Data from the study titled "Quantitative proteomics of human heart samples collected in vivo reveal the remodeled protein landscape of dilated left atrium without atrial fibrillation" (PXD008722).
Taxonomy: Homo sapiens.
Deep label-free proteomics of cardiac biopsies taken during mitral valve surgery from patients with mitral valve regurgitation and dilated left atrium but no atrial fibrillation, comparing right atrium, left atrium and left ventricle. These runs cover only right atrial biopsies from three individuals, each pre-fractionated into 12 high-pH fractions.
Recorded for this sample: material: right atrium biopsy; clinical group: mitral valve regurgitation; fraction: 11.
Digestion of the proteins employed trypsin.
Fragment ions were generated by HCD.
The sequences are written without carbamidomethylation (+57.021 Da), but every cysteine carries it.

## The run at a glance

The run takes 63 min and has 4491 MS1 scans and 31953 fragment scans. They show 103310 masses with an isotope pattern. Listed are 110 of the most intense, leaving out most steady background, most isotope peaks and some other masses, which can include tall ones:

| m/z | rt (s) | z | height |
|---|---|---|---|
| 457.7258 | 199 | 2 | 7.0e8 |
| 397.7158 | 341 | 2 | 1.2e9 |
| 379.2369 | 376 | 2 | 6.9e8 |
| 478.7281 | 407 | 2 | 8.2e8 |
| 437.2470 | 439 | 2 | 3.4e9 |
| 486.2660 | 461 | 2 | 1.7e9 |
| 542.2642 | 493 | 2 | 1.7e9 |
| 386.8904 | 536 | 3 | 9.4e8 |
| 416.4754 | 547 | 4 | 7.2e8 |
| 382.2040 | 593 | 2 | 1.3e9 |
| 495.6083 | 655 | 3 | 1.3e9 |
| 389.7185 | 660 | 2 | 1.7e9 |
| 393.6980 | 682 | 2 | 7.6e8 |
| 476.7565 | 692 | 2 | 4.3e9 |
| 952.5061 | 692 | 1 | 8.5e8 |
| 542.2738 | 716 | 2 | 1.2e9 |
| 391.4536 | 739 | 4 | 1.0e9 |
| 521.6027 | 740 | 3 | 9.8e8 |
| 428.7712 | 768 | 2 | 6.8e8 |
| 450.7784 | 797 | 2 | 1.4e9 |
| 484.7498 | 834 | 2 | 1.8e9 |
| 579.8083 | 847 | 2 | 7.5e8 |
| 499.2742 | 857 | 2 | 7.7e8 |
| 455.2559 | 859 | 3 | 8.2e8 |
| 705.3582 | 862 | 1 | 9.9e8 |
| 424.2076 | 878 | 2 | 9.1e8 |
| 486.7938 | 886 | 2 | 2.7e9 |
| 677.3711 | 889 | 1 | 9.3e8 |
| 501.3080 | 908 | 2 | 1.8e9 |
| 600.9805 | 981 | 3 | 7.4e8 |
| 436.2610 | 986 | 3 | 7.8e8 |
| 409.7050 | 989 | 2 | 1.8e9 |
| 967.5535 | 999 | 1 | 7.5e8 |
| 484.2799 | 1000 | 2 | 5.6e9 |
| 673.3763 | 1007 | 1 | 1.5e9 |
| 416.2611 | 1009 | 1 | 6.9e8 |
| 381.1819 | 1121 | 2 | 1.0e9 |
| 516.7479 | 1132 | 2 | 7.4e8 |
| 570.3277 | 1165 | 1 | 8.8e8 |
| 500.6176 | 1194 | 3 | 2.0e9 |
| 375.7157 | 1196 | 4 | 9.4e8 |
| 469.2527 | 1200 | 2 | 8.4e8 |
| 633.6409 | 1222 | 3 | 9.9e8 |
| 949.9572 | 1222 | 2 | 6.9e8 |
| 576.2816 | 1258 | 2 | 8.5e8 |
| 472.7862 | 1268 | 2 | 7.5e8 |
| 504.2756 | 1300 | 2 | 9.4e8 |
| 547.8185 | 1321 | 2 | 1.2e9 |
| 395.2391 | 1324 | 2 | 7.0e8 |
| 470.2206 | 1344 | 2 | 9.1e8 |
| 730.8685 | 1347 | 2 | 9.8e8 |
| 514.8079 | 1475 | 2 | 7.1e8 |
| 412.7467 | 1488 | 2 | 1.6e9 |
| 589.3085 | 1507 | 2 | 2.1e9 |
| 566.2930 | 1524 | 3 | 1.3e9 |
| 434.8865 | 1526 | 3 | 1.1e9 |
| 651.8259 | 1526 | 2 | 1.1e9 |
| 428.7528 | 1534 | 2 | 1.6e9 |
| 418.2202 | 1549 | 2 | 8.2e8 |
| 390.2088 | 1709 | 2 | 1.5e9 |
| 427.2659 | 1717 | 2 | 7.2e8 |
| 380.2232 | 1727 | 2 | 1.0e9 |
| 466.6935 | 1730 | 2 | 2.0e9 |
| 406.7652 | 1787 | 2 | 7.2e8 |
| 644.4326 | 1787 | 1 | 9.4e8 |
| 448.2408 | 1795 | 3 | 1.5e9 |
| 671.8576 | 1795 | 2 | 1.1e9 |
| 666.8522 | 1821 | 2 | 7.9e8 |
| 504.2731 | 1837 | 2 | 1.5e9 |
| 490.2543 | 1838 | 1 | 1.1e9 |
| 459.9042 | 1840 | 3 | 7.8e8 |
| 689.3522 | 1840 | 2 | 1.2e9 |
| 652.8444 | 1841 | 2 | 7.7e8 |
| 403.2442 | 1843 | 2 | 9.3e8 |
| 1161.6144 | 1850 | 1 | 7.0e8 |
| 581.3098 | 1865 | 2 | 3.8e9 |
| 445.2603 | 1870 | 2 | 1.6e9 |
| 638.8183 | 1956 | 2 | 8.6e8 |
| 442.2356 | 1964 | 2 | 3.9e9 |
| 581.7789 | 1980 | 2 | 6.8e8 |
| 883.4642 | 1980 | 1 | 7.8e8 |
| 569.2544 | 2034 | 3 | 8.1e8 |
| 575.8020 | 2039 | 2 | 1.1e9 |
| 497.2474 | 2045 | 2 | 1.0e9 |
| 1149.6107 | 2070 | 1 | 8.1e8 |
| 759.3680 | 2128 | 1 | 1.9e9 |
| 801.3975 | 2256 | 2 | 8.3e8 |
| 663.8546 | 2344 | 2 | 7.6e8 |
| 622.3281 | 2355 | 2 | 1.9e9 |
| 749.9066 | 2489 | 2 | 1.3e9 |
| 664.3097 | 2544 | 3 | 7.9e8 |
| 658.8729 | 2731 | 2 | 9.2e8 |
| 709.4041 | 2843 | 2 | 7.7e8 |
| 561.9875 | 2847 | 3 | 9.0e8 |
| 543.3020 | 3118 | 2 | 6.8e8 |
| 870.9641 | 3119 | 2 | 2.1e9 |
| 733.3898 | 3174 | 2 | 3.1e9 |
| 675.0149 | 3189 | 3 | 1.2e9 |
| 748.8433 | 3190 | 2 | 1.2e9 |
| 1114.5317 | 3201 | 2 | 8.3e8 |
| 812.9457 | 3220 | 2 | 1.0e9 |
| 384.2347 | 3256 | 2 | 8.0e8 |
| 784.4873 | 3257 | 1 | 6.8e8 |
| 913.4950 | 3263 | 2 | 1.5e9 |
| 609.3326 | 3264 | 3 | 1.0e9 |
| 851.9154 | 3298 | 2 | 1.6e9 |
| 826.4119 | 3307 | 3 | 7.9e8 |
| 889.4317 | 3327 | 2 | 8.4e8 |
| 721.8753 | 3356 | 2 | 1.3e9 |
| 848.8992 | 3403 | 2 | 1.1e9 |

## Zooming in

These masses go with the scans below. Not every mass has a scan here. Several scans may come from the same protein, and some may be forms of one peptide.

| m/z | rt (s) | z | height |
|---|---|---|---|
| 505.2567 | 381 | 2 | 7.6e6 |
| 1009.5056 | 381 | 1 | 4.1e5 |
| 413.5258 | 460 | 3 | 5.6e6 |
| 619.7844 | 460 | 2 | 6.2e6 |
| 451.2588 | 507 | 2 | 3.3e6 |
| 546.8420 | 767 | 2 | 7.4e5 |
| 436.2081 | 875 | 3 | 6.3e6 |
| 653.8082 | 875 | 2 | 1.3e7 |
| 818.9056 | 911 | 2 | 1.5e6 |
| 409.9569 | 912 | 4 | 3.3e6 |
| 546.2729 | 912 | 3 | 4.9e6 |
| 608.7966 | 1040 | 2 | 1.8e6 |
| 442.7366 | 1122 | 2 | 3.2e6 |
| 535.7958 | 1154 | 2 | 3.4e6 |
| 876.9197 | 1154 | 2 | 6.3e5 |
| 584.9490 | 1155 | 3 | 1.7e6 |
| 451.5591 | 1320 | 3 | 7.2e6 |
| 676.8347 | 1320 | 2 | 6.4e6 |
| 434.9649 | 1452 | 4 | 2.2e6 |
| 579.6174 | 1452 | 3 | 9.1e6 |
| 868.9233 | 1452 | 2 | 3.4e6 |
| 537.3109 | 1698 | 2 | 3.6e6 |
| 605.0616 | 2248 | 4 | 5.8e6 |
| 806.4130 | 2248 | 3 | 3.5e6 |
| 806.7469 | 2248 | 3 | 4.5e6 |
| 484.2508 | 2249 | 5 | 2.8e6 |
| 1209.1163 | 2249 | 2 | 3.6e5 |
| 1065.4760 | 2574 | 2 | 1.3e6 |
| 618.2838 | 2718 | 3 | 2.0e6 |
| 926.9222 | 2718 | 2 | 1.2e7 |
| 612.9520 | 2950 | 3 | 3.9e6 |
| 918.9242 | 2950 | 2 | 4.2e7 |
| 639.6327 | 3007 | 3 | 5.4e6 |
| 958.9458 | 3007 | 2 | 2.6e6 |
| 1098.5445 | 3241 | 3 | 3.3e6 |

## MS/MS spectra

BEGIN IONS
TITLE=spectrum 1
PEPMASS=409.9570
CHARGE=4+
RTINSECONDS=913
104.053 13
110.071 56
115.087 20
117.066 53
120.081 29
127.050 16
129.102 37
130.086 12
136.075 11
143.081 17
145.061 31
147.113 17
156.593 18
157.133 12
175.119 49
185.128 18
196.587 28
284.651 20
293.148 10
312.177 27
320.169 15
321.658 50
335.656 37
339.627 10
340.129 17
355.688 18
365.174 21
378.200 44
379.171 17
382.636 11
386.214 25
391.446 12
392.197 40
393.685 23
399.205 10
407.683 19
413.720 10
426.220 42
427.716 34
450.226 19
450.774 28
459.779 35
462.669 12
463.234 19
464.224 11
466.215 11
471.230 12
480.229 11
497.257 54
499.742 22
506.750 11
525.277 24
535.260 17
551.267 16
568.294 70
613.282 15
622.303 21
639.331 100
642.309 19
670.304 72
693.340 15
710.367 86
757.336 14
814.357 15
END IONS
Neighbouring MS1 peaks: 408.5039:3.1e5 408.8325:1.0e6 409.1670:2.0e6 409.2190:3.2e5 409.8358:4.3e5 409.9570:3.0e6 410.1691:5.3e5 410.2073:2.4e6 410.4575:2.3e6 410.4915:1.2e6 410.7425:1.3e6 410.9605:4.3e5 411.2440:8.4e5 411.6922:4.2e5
Annotated peaks: 110.071 [imm. H]; 115.087 [int. AA-CO]; 117.066 [a2]; 120.081 [imm. F]; 127.050 [b2-H2O]; 143.081 [int. AA]; 145.061 [b2]; 156.593 [y2++]; 157.133 [int. LA-CO]; 175.119 [y1]; 185.128 [int. LA]; 284.651 [y5++]; 312.177 [y2]; 320.169 [y6++]; 355.688 [y7++]; 407.683 [b8++]; 426.220 [y3]; 464.224 [b9++]; 466.215 [int. DRGH]; 480.229 [y4-NH3]; 497.257 [y4]; 499.742 [b10++]; 535.260 [b11++]; 551.267 [y5-NH3]; 568.294 [y5]; 622.303 [y6-NH3]; 639.331 [y6]; 693.340 [y7-NH3]; 710.367 [y7]; 814.357 [b8]
Possible sequences:
1) GSGFDRGHLAAAANHR: firm
Source protein: Endonuclease G, mitochondrial (ENDOG, Q14249)

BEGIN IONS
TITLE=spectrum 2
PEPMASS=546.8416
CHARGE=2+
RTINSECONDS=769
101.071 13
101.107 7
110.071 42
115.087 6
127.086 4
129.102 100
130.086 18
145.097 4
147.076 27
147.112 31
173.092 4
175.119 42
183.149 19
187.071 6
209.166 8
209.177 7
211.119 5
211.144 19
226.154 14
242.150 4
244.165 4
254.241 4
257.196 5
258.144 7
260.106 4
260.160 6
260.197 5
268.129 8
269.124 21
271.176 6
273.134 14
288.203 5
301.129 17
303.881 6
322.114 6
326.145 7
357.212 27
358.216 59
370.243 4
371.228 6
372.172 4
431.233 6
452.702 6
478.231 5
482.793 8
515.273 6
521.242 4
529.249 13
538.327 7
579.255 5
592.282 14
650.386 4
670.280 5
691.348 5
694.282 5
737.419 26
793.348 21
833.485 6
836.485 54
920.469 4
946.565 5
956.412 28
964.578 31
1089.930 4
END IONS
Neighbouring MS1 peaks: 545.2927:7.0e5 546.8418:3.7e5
Annotated peaks: 101.071 [imm. Q]; 101.107 [a1]; 129.102 [y1-H2O]; 130.086 [y1-NH3]; 147.112 [y1]; 244.165 [y4++]; 257.196 [b2]; 260.197 [y2]; 370.243 [y3-H2O]; 371.228 [y3-NH3]; 478.231 [int. SYVQ]; 482.793 [y8++]; 538.327 [precursor-NH3++]; 650.386 [y5]; 737.419 [y6]; 833.485 [b7]; 836.485 [y7]; 946.565 [b8]; 964.578 [y8]
Possible sequences:
1) KKVSYVQLK: firm
Source protein: Desmoplakin (DSP, P15924)

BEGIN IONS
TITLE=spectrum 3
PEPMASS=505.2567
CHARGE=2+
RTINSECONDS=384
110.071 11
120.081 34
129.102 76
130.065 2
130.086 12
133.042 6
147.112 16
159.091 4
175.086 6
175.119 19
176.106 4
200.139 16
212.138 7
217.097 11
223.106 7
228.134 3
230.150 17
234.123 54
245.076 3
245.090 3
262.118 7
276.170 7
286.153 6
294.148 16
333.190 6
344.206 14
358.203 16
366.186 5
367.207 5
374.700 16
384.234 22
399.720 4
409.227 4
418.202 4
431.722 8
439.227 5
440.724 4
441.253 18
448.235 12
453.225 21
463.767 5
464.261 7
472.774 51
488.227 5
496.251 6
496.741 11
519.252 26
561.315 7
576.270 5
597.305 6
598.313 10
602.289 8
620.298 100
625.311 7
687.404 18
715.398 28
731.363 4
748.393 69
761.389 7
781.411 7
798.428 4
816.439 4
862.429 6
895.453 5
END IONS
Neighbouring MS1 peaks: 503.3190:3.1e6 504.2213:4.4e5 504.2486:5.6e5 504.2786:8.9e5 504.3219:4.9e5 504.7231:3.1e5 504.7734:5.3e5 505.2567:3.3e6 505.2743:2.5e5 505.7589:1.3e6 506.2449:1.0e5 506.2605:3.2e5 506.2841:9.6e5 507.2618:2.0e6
Annotated peaks: 120.081 [imm. F]; 175.119 [y1]; 212.138 [int. KT-H2O]; 230.150 [int. KT]; 234.123 [a2]; 245.090 [b2-NH3]; 262.118 [b2]; 276.170 [int. FK]; 286.153 [y2-H2O]; 366.186 [y6-NH3++]; 374.700 [y6++]; 418.202 [y3]; 439.227 [y7-H2O++]; 448.235 [y7++]; 496.251 [precursor-H2O++]; 496.741 [precursor-NH3++]; 519.252 [y4]; 602.289 [y5-H2O]; 620.298 [y5]; 731.363 [y6-NH3]; 748.393 [y6]; 895.453 [y7]
Possible sequences:
1) NFKTTNER: firm
Source protein: Small ribosomal subunit protein mS29 (DAP3, P51398)

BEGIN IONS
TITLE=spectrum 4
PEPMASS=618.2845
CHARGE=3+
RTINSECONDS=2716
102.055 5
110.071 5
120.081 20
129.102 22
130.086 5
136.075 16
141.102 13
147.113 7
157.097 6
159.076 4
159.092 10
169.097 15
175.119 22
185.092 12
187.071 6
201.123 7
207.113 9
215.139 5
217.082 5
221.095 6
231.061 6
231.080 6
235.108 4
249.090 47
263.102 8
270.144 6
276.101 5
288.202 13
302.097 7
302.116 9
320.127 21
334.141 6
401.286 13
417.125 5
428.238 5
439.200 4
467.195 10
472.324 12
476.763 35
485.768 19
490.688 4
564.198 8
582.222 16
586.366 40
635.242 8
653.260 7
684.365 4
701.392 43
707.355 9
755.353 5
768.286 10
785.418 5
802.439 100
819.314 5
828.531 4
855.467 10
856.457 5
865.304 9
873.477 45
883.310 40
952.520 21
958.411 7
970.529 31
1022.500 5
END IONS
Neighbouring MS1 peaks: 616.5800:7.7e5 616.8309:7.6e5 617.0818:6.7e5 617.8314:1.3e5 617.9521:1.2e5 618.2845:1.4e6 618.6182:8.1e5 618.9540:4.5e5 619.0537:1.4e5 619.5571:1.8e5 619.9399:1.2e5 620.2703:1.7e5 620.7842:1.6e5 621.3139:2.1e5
Annotated peaks: 120.081 [imm. F]; 141.102 [int. PA-CO]; 159.076 [int. DA-CO]; 169.097 [int. PA]; 175.119 [y1]; 185.092 [b2-CH4SO]; 187.071 [int. DA]; 217.082 [int. TD]; 221.095 [a2]; 231.061 [int. DD]; 231.080 [b2-H2O]; 235.108 [int. FD-CO]; 249.090 [b2]; 263.102 [int. FD]; 270.144 [int. PAT]; 288.202 [y2]; 302.097 [int. DAD]; 302.116 [b3-H2O]; 320.127 [b3]; 334.141 [int. AFD]; 401.286 [y3]; 417.125 [int. DADD]; 428.238 [y8-H2O++]; 439.200 [a4]; 467.195 [b4]; 472.324 [y4]; 476.763 [y9-H2O++]; 485.768 [y9++]; 582.222 [b5]; 586.366 [y5]; 635.242 [b6-H2O]; 653.260 [b6]; 684.365 [y6-NH3]; 701.392 [y6]; 768.286 [b7]; 785.418 [y7-NH3]; 802.439 [y7]; 819.314 [b8-CH4SO]; 855.467 [y8-H2O]; 856.457 [y8-NH3]; 865.304 [b8-H2O]; 873.477 [y8]; 883.310 [b8]; 952.520 [y9-H2O]; 970.529 [y9]
Possible sequences:
1) M(ox)TAFDADDPATDNALLR: firm
Source protein: Cadherin-13 (CDH13, P55290)

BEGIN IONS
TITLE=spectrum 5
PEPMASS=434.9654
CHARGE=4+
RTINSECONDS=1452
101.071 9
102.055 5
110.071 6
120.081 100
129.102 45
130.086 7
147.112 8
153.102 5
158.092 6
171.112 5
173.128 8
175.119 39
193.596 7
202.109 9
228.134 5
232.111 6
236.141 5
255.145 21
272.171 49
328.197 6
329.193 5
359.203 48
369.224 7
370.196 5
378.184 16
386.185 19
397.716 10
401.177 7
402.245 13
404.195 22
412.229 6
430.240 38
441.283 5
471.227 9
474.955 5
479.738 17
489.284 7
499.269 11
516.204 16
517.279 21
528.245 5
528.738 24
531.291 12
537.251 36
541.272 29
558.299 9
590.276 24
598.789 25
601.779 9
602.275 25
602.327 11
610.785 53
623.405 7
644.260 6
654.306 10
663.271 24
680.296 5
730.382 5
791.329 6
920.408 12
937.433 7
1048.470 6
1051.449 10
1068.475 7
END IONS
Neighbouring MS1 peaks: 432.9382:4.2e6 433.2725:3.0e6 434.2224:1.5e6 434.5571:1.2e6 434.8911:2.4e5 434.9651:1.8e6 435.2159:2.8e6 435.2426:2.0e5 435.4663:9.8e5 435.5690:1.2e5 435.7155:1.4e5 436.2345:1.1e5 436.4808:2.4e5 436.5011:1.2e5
Annotated peaks: 101.071 [imm. Q]; 102.055 [imm. E]; 120.081 [imm. F]; 158.092 [y1-NH3]; 175.119 [y1]; 193.596 [b4-H2O++]; 255.145 [y2-NH3]; 272.171 [y2]; 359.203 [y3]; 386.185 [b4-H2O]; 401.177 [int. DRE]; 404.195 [b4]; 412.229 [y4-H2O]; 430.240 [y4]; 471.227 [y8-NH3++]; 479.738 [y8++]; 489.284 [a5]; 499.269 [b5-H2O]; 516.204 [int. DRED]; 517.279 [b5]; 528.245 [y9-H2O++]; 528.738 [y9-NH3++]; 537.251 [y9++]; 541.272 [y5-NH3]; 558.299 [y5]; 590.276 [b10++]; 601.779 [y10-H2O++]; 602.275 [y10-NH3++]; 610.785 [y10++]; 654.306 [b11++]
Possible sequences:
1) KMGSIFDREDQASPR: firm
Source protein: Smoothelin (SMTN, P53814)

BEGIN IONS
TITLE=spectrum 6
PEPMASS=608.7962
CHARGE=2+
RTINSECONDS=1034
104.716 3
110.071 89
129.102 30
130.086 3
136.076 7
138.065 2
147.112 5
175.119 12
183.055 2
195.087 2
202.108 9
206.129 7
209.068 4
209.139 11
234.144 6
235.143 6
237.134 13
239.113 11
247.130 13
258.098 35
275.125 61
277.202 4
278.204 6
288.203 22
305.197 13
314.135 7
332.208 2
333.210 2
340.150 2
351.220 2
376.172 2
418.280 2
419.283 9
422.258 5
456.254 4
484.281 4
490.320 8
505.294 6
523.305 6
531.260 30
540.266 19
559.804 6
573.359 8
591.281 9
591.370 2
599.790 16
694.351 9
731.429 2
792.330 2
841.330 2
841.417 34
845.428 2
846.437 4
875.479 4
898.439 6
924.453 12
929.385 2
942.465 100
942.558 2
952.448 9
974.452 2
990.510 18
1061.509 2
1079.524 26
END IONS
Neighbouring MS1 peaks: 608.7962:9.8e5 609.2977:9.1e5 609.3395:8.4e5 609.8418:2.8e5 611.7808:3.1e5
Annotated peaks: none
Possible sequences: unassigned

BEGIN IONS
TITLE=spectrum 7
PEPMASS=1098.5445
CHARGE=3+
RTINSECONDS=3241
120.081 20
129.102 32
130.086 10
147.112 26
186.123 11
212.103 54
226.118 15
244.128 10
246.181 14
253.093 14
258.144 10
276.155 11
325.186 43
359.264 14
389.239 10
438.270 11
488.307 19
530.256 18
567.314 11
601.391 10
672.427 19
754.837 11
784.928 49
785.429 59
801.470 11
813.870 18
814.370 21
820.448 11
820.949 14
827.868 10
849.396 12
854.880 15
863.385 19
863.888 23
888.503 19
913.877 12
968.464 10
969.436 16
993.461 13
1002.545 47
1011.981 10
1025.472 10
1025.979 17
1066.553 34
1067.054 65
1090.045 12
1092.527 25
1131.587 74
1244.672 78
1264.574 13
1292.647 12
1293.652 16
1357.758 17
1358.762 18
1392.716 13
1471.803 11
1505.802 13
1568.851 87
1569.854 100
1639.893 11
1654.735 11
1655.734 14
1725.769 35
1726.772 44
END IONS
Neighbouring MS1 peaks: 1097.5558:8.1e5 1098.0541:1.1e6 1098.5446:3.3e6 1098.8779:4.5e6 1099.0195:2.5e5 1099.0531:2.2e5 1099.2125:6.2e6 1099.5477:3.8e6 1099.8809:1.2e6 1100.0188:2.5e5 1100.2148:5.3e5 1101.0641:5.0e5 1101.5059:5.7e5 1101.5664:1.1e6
Annotated peaks: 120.081 [imm. F]; 129.102 [y1-H2O]; 130.086 [y1-NH3]; 147.112 [y1]; 186.123 [int. GK]; 212.103 [int. PN]; 226.118 [b2-H2O]; 244.128 [b2]; 246.181 [y2]; 325.186 [int. PNI]; 359.264 [y3]; 438.270 [int. PNIL]; 488.307 [y4]; 567.314 [int. PNILE]; 601.391 [y5]; 672.427 [y6]; 784.928 [y14++]; 785.429 [y14++ isotope]; 801.470 [y7]; 820.448 [y15++]; 820.949 [y15++ isotope]; 827.868 [b16++]; 854.880 [b17-NH3++]; 863.385 [b17++]; 863.888 [b17++ isotope]; 888.503 [y8]; 993.461 [b9]; 1002.545 [y9]; 1025.472 [b20++]; 1025.979 [b20++ isotope]; 1092.527 [b10]; 1131.587 [y10]; 1244.672 [y11]; 1264.574 [b12]; 1357.758 [y12]; 1358.762 [y12 isotope]; 1471.803 [y13]; 1568.851 [y14]; 1569.854 [y14 isotope]; 1639.893 [y15]; 1654.735 [b16]; 1655.734 [b16 isotope]; 1725.769 [b17]; 1726.772 [b17 isotope]
Possible sequences:
1) DKYGKDATNVGDEGGFAPNILENSEALELVK: firm
Source protein: Gamma-enolase (ENO2, P09104)

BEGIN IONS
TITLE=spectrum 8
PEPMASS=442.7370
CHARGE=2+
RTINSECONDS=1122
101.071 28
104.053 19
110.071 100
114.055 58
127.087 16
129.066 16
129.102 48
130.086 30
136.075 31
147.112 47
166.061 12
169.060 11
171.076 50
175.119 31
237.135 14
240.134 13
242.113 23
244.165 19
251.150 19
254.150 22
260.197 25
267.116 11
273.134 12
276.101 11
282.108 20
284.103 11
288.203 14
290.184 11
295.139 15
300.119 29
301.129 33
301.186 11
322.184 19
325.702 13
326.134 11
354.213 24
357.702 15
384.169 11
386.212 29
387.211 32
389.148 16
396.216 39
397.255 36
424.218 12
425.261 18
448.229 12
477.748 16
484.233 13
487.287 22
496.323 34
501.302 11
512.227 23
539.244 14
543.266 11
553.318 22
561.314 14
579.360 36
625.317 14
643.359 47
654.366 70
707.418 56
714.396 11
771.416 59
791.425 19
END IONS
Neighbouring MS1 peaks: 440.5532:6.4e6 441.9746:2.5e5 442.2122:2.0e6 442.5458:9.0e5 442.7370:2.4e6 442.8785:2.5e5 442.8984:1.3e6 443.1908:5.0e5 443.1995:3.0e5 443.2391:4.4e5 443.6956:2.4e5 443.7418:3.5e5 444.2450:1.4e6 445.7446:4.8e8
Annotated peaks: 110.071 [imm. H]; 129.102 [y1-H2O]; 130.086 [y1-NH3]; 147.112 [y1]; 260.197 [y2]; 389.148 [b3]; 397.255 [y3]; 496.323 [y4]
Possible sequences:
1) CIDVHLK: tentative
Source protein: Desmoplakin (DSP, P15924), if the peptide is right

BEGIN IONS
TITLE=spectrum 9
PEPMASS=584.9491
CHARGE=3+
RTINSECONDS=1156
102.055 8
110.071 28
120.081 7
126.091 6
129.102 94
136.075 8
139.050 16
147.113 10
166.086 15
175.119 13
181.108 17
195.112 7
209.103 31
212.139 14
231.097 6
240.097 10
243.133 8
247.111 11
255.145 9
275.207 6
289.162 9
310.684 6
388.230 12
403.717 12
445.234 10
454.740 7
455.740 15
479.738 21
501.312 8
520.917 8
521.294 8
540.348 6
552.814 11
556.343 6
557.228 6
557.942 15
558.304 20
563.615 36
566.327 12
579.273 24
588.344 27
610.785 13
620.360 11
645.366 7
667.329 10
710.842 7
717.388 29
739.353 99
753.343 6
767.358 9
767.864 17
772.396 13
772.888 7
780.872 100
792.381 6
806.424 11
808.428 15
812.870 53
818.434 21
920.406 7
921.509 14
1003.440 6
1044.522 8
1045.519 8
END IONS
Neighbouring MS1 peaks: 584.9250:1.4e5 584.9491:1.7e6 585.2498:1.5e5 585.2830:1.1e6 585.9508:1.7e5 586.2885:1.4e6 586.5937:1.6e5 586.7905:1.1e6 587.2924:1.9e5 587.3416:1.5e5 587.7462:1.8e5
Against scan 5, this peptide measures about 15.99 Da heavier. Recurring here: that scan's y1, y5, y8++ and y10++.
Annotated peaks: 102.055 [imm. E]; 120.081 [imm. F]; 175.119 [y1]; 212.139 [b2-CH4SO]; 255.145 [y2-NH3]; 479.738 [y8++]; 558.304 [y5]; 563.615 [precursor-CH4SO+++]; 579.273 [precursor-NH3+++]; 610.785 [y10++]; 667.329 [y11++]; 710.842 [y12++]; 739.353 [y13++]; 780.872 [y14-CH4SO++]; 812.870 [y14++]
Possible sequences:
1) KM(ox)GSIFDREDQASPR: firm
Source protein: Smoothelin (SMTN, P53814)

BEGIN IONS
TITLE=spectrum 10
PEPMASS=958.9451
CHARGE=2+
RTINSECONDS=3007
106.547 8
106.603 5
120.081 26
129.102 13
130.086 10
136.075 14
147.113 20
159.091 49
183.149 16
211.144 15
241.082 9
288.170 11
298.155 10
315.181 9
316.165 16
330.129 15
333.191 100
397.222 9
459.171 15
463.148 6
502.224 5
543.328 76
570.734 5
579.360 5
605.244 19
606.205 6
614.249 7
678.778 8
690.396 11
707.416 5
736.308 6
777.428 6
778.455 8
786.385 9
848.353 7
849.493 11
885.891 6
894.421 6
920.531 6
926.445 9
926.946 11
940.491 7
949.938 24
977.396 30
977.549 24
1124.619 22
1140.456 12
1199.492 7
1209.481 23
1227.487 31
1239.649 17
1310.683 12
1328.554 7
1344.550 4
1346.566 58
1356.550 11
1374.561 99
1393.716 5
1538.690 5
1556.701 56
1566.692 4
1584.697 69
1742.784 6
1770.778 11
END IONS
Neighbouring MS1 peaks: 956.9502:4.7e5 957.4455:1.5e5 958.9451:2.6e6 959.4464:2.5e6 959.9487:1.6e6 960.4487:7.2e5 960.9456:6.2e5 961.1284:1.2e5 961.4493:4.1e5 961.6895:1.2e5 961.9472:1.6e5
Annotated peaks: 120.081 [imm. F]; 129.102 [y1-H2O]; 130.086 [y1-NH3]; 136.075 [imm. Y]; 147.113 [y1]; 159.091 [imm. W]; 183.149 [int. PI-CO]; 211.144 [int. PI]; 315.181 [y2-H2O]; 316.165 [y2-NH3]; 333.191 [y2]; 397.222 [int. PIW]; 502.224 [b4]; 543.328 [y4]; 570.734 [b10++]; 605.244 [b11-H2O++]; 614.249 [b11++]; 678.778 [b12-H2O++]; 690.396 [y5]; 736.308 [b13++]; 777.428 [y6]; 786.385 [y13++]; 848.353 [b8]; 885.891 [b15++]; 894.421 [y15++]; 940.491 [y7]; 949.938 [precursor-H2O++]; 977.396 [b9]; 1140.456 [b10]; 1199.492 [a11]; 1209.481 [b11-H2O]; 1227.487 [b11]; 1346.566 [a12]; 1356.550 [b12-H2O]; 1374.561 [b12]; 1556.701 [a14]; 1566.692 [b14-H2O]; 1584.697 [b14]; 1742.784 [a15]; 1770.778 [b15]
Possible sequences:
1) ETDRGMSAEYSFPIWK: firm
Source protein: Sorting and assembly machinery component 50 homolog (SAMM50, Q9Y512)

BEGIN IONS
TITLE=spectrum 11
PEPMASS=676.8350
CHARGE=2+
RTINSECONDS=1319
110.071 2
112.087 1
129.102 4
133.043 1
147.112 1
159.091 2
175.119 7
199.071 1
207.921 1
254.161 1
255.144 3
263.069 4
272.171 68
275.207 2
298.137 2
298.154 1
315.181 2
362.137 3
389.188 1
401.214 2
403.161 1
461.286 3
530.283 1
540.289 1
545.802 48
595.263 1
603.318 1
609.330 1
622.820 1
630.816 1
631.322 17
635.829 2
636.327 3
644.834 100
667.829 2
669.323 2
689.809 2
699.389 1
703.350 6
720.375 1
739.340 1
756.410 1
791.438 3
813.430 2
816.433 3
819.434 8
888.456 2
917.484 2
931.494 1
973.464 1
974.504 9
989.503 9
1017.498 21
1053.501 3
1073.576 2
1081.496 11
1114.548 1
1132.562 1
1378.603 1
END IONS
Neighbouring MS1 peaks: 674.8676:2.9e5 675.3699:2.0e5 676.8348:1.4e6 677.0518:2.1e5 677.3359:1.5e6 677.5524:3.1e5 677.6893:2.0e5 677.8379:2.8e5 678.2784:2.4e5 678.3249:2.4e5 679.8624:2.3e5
Annotated peaks: 112.087 [imm. R-NH3]; 175.119 [y1]; 199.071 [b2-CH4SO]; 254.161 [y2-H2O]; 255.144 [y2-NH3]; 263.069 [b2]; 272.171 [y2]; 298.137 [b3-CH4SO]; 362.137 [b3]; 401.214 [y3]; 540.289 [y4-NH3]; 545.802 [y9++]; 603.318 [y10++]; 644.834 [precursor-CH4SO++]; 667.829 [precursor-H2O++]; 703.350 [y5-NH3]; 720.375 [y5]; 816.433 [y6-NH3]; 888.456 [b8-CH4SO]; 917.484 [y7-NH3]; 974.504 [y8-NH3]; 1017.498 [b9-CH4SO]; 1053.501 [a9]; 1073.576 [y9-NH3]; 1081.496 [b9]; 1114.548 [b10-CH4SO]
Possible sequences:
1) M(ox)DVGTIYREPR: firm
Source protein: Dysferlin (DYSF, O75923)

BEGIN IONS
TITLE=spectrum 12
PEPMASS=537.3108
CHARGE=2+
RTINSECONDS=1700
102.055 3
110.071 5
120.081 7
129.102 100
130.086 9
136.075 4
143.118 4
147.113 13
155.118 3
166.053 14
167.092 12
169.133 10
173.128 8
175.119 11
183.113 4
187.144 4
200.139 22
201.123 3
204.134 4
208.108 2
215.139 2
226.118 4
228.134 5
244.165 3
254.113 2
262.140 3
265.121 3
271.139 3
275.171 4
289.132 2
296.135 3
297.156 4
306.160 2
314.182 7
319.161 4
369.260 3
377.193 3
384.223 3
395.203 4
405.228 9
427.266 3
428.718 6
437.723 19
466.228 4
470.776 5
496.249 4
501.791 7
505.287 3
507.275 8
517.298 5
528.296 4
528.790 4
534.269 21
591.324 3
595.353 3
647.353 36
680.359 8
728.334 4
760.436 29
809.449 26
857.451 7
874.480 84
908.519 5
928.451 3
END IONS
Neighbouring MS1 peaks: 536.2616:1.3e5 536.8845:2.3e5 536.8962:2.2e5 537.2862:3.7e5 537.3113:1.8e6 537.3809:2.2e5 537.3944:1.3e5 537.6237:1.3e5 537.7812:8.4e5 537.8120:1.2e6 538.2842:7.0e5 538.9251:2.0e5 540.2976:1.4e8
Annotated peaks: 102.055 [imm. E]; 175.119 [y1]; 183.113 [b2-NH3]; 200.139 [b2]; 228.134 [int. NL]; 289.132 [y2-NH3]; 297.156 [b3-NH3]; 306.160 [y2]; 314.182 [b3]; 405.228 [y3]; 427.266 [b4]; 501.791 [y8++]; 534.269 [y4]; 647.353 [y5]; 760.436 [y6]; 857.451 [y7-NH3]; 874.480 [y7]
Possible sequences:
1) AKNLIEVMR: firm
Source protein: Sorting and assembly machinery component 50 homolog (SAMM50, Q9Y512)

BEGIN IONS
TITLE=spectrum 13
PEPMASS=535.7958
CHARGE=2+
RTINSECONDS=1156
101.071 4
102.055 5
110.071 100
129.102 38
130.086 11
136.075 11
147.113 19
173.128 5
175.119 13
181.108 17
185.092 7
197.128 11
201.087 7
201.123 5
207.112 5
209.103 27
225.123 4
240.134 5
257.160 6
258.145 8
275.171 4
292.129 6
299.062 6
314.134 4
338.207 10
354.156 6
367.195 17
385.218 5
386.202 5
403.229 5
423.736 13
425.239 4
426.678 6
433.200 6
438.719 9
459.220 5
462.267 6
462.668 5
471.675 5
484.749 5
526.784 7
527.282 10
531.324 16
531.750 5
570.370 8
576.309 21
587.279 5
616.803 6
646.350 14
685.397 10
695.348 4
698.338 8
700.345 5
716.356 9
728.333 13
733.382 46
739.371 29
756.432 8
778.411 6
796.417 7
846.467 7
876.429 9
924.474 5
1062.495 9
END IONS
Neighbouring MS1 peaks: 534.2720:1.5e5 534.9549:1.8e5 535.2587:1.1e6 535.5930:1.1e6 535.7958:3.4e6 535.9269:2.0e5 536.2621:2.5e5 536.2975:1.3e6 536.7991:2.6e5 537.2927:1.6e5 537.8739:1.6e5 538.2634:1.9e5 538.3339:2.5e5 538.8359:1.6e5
Annotated peaks: 101.071 [imm. Q]; 129.102 [y1-H2O]; 130.086 [y1-NH3]; 147.113 [y1]; 197.128 [a2]; 207.112 [b2-H2O]; 225.123 [b2]; 257.160 [y2-H2O]; 258.145 [y2-NH3]; 275.171 [y2]; 338.207 [b3]; 367.195 [y6++]; 385.218 [y3-H2O]; 386.202 [y3-NH3]; 403.229 [y3]; 423.736 [y7++]; 425.239 [b4]; 459.220 [int. SDKQ]; 526.784 [precursor-H2O++]; 527.282 [precursor-NH3++]; 531.324 [y4]; 646.350 [y5]; 716.356 [y6-NH3]; 733.382 [y6]; 778.411 [b7-H2O]; 796.417 [b7]; 846.467 [y7]; 924.474 [b8]
Possible sequences:
1) (pyro)-QLLSDKQQK: firm
Source protein: Ras GTPase-activating-like protein IQGAP1 (IQGAP1, P46940)

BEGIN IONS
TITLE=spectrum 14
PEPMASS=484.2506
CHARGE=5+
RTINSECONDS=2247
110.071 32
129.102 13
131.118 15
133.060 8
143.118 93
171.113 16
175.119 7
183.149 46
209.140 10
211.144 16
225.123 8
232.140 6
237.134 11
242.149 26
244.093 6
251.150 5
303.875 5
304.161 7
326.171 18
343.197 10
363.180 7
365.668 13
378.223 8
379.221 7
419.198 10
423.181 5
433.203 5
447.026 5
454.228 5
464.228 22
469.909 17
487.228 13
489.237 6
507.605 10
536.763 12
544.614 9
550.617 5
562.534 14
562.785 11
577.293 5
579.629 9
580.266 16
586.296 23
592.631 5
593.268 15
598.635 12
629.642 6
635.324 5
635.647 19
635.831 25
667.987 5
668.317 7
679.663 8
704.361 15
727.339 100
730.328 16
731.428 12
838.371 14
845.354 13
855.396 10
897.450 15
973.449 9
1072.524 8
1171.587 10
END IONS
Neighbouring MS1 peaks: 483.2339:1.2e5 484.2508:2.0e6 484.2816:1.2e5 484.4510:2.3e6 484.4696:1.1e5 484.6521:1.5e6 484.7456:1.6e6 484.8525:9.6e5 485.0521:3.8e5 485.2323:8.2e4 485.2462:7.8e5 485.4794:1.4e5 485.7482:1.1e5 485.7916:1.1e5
Annotated peaks: 110.071 [imm. H]; 143.118 [a2]; 171.113 [b2]; 175.119 [y1]; 183.149 [int. IP-CO]; 209.140 [int. HV-CO]; 211.144 [int. IP]; 232.140 [y2]; 237.134 [int. HV]; 244.093 [int. DQ]; 251.150 [int. LH]; 326.171 [int. PLD]; 343.197 [int. VKD]; 363.180 [y3]; 365.668 [y6++]; 423.181 [y7++]; 454.228 [int. PLDQ]; 464.228 [y4]; 469.909 [y12+++]; 487.228 [y8++]; 507.605 [y13+++]; 536.763 [y9++]; 550.617 [y14+++]; 577.293 [y10-H2O++]; 579.629 [y15+++]; 586.296 [y10++]; 593.268 [y5]; 598.635 [y16+++]; 635.831 [y11++]; 679.663 [y18+++]; 704.361 [y12++]; 730.328 [y6]; 845.354 [y7]; 897.450 [y16++]; 973.449 [y8]; 1072.524 [y9]; 1171.587 [y10]
Possible sequences:
1) GIPLDQGSELHVVVKDHETMGR: firm
Source protein: Dysferlin (DYSF, O75923)

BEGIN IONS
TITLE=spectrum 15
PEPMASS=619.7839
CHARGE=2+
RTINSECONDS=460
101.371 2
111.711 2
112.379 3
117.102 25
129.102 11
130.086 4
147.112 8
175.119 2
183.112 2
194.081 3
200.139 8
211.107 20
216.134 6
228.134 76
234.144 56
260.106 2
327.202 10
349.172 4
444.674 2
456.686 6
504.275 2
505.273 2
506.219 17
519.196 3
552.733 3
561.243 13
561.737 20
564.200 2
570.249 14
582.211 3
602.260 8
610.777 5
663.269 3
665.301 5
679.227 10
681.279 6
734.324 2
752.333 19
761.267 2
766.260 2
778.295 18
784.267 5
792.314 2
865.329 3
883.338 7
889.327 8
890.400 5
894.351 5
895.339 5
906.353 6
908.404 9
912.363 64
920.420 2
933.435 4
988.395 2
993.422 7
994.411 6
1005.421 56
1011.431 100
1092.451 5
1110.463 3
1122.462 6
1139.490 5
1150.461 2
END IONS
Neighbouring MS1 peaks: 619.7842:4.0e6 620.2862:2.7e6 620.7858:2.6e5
Annotated peaks: 129.102 [y1-H2O]; 130.086 [y1-NH3]; 147.112 [y1]; 200.139 [a2]; 211.107 [b2-NH3]; 216.134 [y2-H2O]; 228.134 [b2]; 234.144 [y2]; 260.106 [int. VC]; 327.202 [b3]; 349.172 [y3]; 456.686 [y7++]; 505.273 [y4]; 506.219 [y8++]; 519.196 [int. SCRN(deam)]; 561.243 [y9-H2O++]; 561.737 [y9-NH3++]; 564.200 [int. CSCR]; 570.249 [y9++]; 610.777 [precursor-H2O++]; 665.301 [y5]; 734.324 [y6-H2O]; 752.333 [y6]; 890.400 [b7]; 894.351 [y7-H2O]; 895.339 [y7-NH3]; 912.363 [y7]; 988.395 [b8-NH3]; 993.422 [y8-H2O]; 994.411 [y8-NH3]; 1005.421 [b8]; 1011.431 [y8]; 1092.451 [b9]; 1122.462 [y9-NH3]; 1139.490 [y9]
Possible sequences:
1) VQVCSCRN(deam)SK: firm
Source protein: Cadherin-13 (CDH13, P55290)

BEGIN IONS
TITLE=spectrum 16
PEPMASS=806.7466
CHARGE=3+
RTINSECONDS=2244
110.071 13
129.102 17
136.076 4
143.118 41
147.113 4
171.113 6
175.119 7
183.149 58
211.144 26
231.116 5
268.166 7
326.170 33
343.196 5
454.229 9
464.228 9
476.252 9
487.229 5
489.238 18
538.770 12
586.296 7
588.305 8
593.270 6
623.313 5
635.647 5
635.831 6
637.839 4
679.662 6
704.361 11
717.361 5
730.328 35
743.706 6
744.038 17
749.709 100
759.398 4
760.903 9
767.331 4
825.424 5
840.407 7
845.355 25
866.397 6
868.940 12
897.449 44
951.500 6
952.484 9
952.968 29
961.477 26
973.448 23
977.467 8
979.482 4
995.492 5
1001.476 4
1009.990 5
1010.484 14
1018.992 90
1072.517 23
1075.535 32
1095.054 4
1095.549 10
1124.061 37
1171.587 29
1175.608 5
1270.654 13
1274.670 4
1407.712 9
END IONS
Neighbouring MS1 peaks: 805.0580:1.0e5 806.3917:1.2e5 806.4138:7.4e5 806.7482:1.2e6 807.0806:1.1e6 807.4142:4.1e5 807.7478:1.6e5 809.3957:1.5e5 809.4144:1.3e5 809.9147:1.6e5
Annotated peaks: 110.071 [imm. H]; 143.118 [a2]; 171.113 [b2]; 175.119 [y1]; 183.149 [int. IP-CO]; 211.144 [int. IP]; 268.166 [b3]; 326.170 [int. PLD]; 343.196 [int. VKD]; 454.229 [int. PLDQ]; 464.228 [y4]; 487.229 [y8++]; 586.296 [y10++]; 593.270 [y5]; 635.831 [y11++]; 704.361 [y12++]; 717.361 [y19+++]; 730.328 [y6]; 749.709 [y20+++]; 760.903 [y13++]; 825.424 [y14++]; 845.355 [y7]; 868.940 [y15++]; 952.968 [y17-NH3++]; 961.477 [y17++]; 973.448 [y8]; 1009.990 [y18-H2O++]; 1010.484 [y18-NH3++]; 1018.992 [y18++]; 1072.517 [y9]; 1075.535 [y19++]; 1124.061 [y20++]; 1171.587 [y10]; 1270.654 [y11]; 1407.712 [y12]
Possible sequences:
1) GIPLDQGSELHVVVKDHETMGR picked at isotope +1: firm
Source protein: Dysferlin (DYSF, O75923)

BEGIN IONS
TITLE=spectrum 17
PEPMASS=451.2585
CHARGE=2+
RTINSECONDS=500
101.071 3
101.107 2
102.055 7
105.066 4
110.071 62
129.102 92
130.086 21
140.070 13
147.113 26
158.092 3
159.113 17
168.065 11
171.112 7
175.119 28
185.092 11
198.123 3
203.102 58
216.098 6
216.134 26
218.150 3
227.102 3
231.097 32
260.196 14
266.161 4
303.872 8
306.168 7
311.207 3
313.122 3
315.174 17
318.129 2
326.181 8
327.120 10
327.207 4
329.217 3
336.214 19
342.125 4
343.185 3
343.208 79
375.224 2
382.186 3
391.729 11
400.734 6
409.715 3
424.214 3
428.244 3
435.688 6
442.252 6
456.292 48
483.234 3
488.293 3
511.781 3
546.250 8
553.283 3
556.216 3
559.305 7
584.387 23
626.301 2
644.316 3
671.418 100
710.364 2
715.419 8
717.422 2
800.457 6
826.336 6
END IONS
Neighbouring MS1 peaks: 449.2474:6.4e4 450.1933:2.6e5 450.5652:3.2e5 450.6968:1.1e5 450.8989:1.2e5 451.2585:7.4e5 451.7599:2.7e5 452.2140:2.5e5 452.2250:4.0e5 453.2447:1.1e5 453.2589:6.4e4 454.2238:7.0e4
Annotated peaks: 101.107 [imm. K]; 102.055 [imm. E]; 158.092 [y1-NH3]; 175.119 [y1]; 198.123 [int. SK-H2O]; 203.102 [a2]; 216.134 [int. SK]; 231.097 [b2]; 311.207 [int. SKI-H2O]; 318.129 [b3]; 326.181 [y3-NH3]; 327.207 [y6-H2O++]; 329.217 [int. SKI]; 336.214 [y6++]; 343.208 [y3]; 391.729 [y7-H2O++]; 400.734 [y7++]; 442.252 [precursor-H2O++]; 456.292 [y4]; 559.305 [b5]; 584.387 [y5]; 671.418 [y6]; 710.364 [b7-NH3]; 800.457 [y7]
Possible sequences:
1) TESKIPAR: firm
Source protein: Dysferlin (DYSF, O75923)

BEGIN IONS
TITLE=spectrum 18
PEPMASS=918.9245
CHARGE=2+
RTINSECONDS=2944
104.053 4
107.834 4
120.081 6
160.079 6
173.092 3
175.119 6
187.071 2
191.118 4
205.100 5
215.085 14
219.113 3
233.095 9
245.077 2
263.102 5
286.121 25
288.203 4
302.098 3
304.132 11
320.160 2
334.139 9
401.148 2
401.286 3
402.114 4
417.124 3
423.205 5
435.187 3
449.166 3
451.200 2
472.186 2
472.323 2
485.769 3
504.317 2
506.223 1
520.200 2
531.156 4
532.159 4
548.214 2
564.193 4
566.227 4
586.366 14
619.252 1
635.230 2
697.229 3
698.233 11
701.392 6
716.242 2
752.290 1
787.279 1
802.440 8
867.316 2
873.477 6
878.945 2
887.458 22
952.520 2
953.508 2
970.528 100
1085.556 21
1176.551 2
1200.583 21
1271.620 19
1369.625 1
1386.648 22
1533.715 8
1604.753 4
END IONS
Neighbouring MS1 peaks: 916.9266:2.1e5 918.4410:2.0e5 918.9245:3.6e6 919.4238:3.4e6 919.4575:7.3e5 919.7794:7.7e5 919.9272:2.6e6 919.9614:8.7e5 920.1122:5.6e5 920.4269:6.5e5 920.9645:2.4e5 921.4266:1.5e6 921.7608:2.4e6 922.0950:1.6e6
Compared with scan 4, the neutral mass is about 16.00 Da lighter. Shared peaks include that scan's y3, y4, y5, y6, y7, y8, y9 and y9++. Shifted by that mass: scan 4's b2 to 233.095, b3 to 304.132, b4 to 451.200, b5 to 566.227, b7 to 752.290.
Annotated peaks: 104.053 [imm. M]; 120.081 [imm. F]; 173.092 [int. TA]; 175.119 [y1]; 187.071 [int. DA]; 191.118 [int. AF-CO]; 205.100 [a2]; 215.085 [b2-H2O]; 219.113 [int. AF]; 233.095 [b2]; 263.102 [int. FD]; 286.121 [b3-H2O]; 288.203 [y2]; 302.098 [int. DAD]; 304.132 [b3]; 320.160 [int. TAF]; 334.139 [int. AFD]; 401.286 [y3]; 417.124 [int. DADD]; 423.205 [a4]; 435.187 [int. TAFD]; 449.166 [int. FDAD]; 451.200 [b4]; 472.323 [y4]; 485.769 [y9++]; 548.214 [b5-H2O]; 566.227 [b5]; 586.366 [y5]; 619.252 [b6-H2O]; 701.392 [y6]; 752.290 [b7]; 802.440 [y7]; 867.316 [b8]; 873.477 [y8]; 952.520 [y9-H2O]; 953.508 [y9-NH3]; 970.528 [y9]; 1085.556 [y10]; 1200.583 [y11]; 1271.620 [y12]; 1369.625 [y13-NH3]; 1386.648 [y13]; 1533.715 [y14]; 1604.753 [y15]
Possible sequences:
1) MTAFDADDPATDNALLR: firm
Source protein: Cadherin-13 (CDH13, P55290)

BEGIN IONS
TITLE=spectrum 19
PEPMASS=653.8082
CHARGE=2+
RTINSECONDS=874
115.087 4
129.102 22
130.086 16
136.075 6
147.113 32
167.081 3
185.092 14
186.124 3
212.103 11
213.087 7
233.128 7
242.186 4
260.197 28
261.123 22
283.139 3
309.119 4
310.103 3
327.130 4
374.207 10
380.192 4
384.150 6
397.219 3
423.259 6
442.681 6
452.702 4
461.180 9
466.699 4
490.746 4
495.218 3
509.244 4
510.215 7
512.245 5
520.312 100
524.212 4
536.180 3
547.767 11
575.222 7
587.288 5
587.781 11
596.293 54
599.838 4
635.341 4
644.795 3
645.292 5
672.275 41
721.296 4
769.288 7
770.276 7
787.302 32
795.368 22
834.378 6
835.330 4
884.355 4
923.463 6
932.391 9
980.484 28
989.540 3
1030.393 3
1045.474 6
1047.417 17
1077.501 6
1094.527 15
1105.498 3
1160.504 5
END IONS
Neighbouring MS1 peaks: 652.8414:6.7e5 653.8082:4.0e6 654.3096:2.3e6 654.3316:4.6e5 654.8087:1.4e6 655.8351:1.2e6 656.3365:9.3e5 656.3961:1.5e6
Annotated peaks: 129.102 [y1-H2O]; 130.086 [y1-NH3]; 136.075 [imm. Y]; 147.113 [y1]; 185.092 [a2]; 186.124 [int. GK]; 212.103 [int. PN]; 213.087 [b2]; 233.128 [int. PY-CO]; 242.186 [y2-H2O]; 260.197 [y2]; 261.123 [int. PY]; 309.119 [b3-H2O]; 310.103 [b3-NH3]; 327.130 [b3]; 374.207 [int. PYI]; 384.150 [b4]; 397.219 [int. PNGK]; 423.259 [y3]; 442.681 [b8++]; 461.180 [int. GKCD]; 490.746 [y8++]; 495.218 [b5-NH3]; 512.245 [b5]; 520.312 [y4]; 524.212 [b9++]; 536.180 [int. CDPY]; 547.767 [y9++]; 587.288 [y10-H2O++]; 587.781 [y10-NH3++]; 596.293 [y10++]; 635.341 [y5]; 644.795 [precursor-H2O++]; 645.292 [precursor-NH3++]; 672.275 [b6]; 769.288 [b7-H2O]; 770.276 [b7-NH3]; 787.302 [b7]; 795.368 [y6]; 884.355 [b8]; 923.463 [y7]; 980.484 [y8]; 1030.393 [b9-NH3]; 1047.417 [b9]; 1077.501 [y9-NH3]; 1094.527 [y9]; 1160.504 [b10]
Possible sequences:
1) DPNGKCDPYIK: firm
Source protein: Dysferlin (DYSF, O75923)

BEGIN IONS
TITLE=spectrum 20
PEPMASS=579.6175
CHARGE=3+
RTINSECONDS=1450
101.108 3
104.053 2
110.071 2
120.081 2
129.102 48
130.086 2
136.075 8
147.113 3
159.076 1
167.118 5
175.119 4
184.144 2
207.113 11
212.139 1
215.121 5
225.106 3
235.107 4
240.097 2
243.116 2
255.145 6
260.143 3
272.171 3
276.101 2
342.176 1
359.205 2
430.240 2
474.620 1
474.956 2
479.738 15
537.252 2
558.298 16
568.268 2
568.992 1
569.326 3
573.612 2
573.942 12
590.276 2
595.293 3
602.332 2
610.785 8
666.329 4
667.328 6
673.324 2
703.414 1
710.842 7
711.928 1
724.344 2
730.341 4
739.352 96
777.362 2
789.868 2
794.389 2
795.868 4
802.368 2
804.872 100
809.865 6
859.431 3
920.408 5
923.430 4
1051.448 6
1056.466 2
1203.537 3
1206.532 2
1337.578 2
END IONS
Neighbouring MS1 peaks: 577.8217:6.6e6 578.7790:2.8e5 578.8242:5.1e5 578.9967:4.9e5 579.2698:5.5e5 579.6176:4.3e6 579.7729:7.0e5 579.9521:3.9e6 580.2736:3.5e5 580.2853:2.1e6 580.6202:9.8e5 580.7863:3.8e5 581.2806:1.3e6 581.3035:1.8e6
Same neutral mass as scan 5, in a different charge state and at about the same time. Shared peaks include that scan's y1, y2, y3, y4, y5, y8++, y9++ and y10++.
Annotated peaks: 101.108 [a1]; 104.053 [imm. M]; 120.081 [imm. F]; 159.076 [int. AS]; 175.119 [y1]; 207.113 [y4-NH3++]; 243.116 [b2-NH3]; 255.145 [y2-NH3]; 260.143 [b2]; 272.171 [y2]; 276.101 [int. MGS]; 342.176 [y3-NH3]; 359.205 [y3]; 430.240 [y4]; 479.738 [y8++]; 537.252 [y9++]; 558.298 [y5]; 573.612 [precursor-H2O+++]; 573.942 [precursor-NH3+++]; 590.276 [b10++]; 610.785 [y10++]; 667.328 [y11++]; 673.324 [y6]; 710.842 [y12++]; 730.341 [y13-H2O++]; 739.352 [y13++]; 795.868 [y14-H2O++]; 802.368 [y7]; 804.872 [y14++]; 1056.466 [y9-NH3]; 1203.537 [y10-NH3]
Possible sequences:
1) KMGSIFDREDQASPR: firm
Source protein: Smoothelin (SMTN, P53814)

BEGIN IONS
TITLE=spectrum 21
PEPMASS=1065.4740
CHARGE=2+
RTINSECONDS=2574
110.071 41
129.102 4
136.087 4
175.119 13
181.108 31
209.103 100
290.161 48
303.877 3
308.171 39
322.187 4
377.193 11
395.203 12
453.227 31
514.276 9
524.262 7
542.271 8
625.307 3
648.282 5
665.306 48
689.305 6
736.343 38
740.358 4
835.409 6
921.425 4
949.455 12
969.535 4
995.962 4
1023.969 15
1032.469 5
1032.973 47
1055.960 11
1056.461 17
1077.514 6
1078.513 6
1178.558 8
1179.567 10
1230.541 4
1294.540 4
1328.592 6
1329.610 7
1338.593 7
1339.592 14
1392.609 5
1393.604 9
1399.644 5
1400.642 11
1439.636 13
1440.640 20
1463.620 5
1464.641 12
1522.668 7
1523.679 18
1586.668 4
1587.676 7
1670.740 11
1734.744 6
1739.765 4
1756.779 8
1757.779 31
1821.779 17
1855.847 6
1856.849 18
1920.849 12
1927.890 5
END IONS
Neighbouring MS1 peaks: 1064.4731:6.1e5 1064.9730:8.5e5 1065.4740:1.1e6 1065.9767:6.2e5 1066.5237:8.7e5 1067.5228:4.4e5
Annotated peaks: 110.071 [imm. H]; 175.119 [y1]; 181.108 [a2]; 209.103 [b2]; 290.161 [b3-H2O]; 308.171 [b3]; 322.187 [y2]; 377.193 [b4-H2O]; 395.203 [b4]; 453.227 [y3]; 514.276 [a5]; 524.262 [b5-H2O]; 542.271 [b5]; 625.307 [b6-CH4SO]; 648.282 [y5-NH3]; 665.306 [y5]; 689.305 [b6]; 736.343 [y6]; 835.409 [y7]; 949.455 [y8]; 1032.469 [precursor-CH4SO++]; 1032.973 [precursor-CH4SO++ isotope]; 1055.960 [precursor-NH3++]; 1056.461 [precursor-NH3++ isotope]; 1077.514 [y9]; 1078.513 [y9 isotope]; 1178.558 [y10]; 1179.567 [y10 isotope]; 1338.593 [y11]; 1339.592 [y11 isotope]; 1392.609 [b12]; 1393.604 [b12 isotope]; 1399.644 [b13-CH4SO]; 1400.642 [b13-CH4SO isotope]; 1439.636 [y12]; 1440.640 [y12 isotope]; 1522.668 [y13-CH4SO]; 1523.679 [y13-CH4SO isotope]; 1586.668 [y13]; 1587.676 [y13 isotope]; 1756.779 [y15-CH4SO]; 1757.779 [y15-CH4SO isotope]; 1855.847 [y16-CH4SO]; 1856.849 [y16-CH4SO isotope]
Possible sequences:
1) HAVSFM(ox)TCTQNVAPDMFR picked at isotope +2: firm
Source protein: Peptidyl-glycine alpha-amidating monooxygenase (PAM, P19021)

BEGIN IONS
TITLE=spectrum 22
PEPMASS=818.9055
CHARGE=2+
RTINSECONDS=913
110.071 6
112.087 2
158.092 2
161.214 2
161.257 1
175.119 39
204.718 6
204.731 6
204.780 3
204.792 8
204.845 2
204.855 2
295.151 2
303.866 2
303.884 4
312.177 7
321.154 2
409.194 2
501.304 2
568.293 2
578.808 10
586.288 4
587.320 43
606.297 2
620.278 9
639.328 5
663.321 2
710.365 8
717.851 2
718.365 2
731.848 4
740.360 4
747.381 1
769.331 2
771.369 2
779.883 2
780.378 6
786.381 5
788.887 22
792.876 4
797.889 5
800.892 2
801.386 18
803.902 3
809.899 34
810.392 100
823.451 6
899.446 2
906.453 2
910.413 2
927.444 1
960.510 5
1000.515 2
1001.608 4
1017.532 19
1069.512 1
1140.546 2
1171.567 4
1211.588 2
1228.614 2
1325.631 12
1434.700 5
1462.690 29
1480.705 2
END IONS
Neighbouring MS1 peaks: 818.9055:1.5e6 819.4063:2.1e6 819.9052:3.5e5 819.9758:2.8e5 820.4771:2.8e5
The same neutral mass as scan 1, at another charge and at about the same time. Recurring here: scan 1's y1, y2, y5, y6 and y7.
Annotated peaks: 110.071 [imm. H]; 112.087 [imm. R-NH3]; 158.092 [y1-NH3]; 175.119 [y1]; 295.151 [y2-NH3]; 312.177 [y2]; 409.194 [y3-NH3]; 568.293 [y5]; 578.808 [y11-NH3++]; 587.320 [y11++]; 606.297 [b13++]; 620.278 [b6]; 639.328 [y6]; 663.321 [b14++]; 710.365 [y7]; 718.365 [y13++]; 731.848 [b15++]; 809.899 [precursor-H2O++]; 810.392 [precursor-NH3++]; 823.451 [y8]; 899.446 [a9]; 910.413 [b9-NH3]; 927.444 [b9]; 960.510 [y9]; 1017.532 [y10]; 1069.512 [b11]; 1140.546 [b12]; 1211.588 [b13]; 1325.631 [b14]; 1434.700 [a15]; 1462.690 [b15]
Possible sequences:
1) GSGFDRGHLAAAANHR: firm
Source protein: Endonuclease G, mitochondrial (ENDOG, Q14249)

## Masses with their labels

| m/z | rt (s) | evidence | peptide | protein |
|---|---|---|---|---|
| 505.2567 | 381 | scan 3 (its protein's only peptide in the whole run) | NFKTTNER | DAP3 (rests on one peptide) |
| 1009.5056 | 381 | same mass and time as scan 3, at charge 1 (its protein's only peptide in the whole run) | NFKTTNER | DAP3 (rests on one peptide) |
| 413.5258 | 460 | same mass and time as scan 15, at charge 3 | VQVCSCRN(deam)SK | CDH13 |
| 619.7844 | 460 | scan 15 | VQVCSCRN(deam)SK | CDH13 |
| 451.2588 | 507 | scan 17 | TESKIPAR | DYSF |
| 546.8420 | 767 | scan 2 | KKVSYVQLK | DSP |
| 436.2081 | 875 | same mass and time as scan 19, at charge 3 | DPNGKCDPYIK | DYSF |
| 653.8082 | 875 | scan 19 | DPNGKCDPYIK | DYSF |
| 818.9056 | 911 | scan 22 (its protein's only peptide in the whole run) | GSGFDRGHLAAAANHR | ENDOG (rests on one peptide) |
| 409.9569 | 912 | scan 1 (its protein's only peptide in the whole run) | GSGFDRGHLAAAANHR | ENDOG (rests on one peptide) |
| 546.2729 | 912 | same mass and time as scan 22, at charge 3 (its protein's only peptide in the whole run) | GSGFDRGHLAAAANHR | ENDOG (rests on one peptide) |
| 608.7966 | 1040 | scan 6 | unassigned | - |
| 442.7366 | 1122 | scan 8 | CIDVHLK (uncertain) | DSP, if the peptide is right |
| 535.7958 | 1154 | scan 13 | (pyro)-QLLSDKQQK | IQGAP1 |
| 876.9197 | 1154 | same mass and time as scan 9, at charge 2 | KM(ox)GSIFDREDQASPR | SMTN |
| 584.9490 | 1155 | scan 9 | KM(ox)GSIFDREDQASPR | SMTN |
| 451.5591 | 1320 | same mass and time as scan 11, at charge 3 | M(ox)DVGTIYREPR | DYSF |
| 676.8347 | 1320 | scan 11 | M(ox)DVGTIYREPR | DYSF |
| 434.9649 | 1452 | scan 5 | KMGSIFDREDQASPR | SMTN |
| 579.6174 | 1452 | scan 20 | KMGSIFDREDQASPR | SMTN |
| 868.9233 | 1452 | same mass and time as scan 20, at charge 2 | KMGSIFDREDQASPR | SMTN |
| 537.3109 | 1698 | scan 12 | AKNLIEVMR | SAMM50 |
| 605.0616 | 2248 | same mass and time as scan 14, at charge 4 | GIPLDQGSELHVVVKDHETMGR | DYSF |
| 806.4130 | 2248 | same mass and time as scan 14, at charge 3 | GIPLDQGSELHVVVKDHETMGR | DYSF |
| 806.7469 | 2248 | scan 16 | GIPLDQGSELHVVVKDHETMGR picked at isotope +1 | DYSF |
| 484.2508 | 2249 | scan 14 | GIPLDQGSELHVVVKDHETMGR | DYSF |
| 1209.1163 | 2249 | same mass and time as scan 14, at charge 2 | GIPLDQGSELHVVVKDHETMGR | DYSF |
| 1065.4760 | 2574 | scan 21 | HAVSFM(ox)TCTQNVAPDMFR picked at isotope +2 | PAM |
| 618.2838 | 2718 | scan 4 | M(ox)TAFDADDPATDNALLR | CDH13 |
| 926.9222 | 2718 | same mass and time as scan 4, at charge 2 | M(ox)TAFDADDPATDNALLR | CDH13 |
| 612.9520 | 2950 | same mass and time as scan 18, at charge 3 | MTAFDADDPATDNALLR | CDH13 |
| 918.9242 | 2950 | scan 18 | MTAFDADDPATDNALLR | CDH13 |
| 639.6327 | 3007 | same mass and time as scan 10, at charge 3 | ETDRGMSAEYSFPIWK | SAMM50 |
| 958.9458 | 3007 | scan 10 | ETDRGMSAEYSFPIWK | SAMM50 |
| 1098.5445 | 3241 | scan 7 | DKYGKDATNVGDEGGFAPNILENSEALELVK | ENO2 |

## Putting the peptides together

- Scans 4, 15 and 18: 2 peptides of Cadherin-13 (CDH13, P55290). These scans cover residues 267-283 and 677-686 of its 713 residues.
- Scans 10 and 12: 2 peptides of Sorting and assembly machinery component 50 homolog (SAMM50, Q9Y512). These scans cover residues 73-81 and 206-221 of its 469 residues.
- Scans 11, 14, 16, 17 and 19: 4 peptides of Dysferlin (DYSF, O75923). These scans cover residues 56-77, 303-313, 1594-1604 and 1898-1905 of its 2080 residues.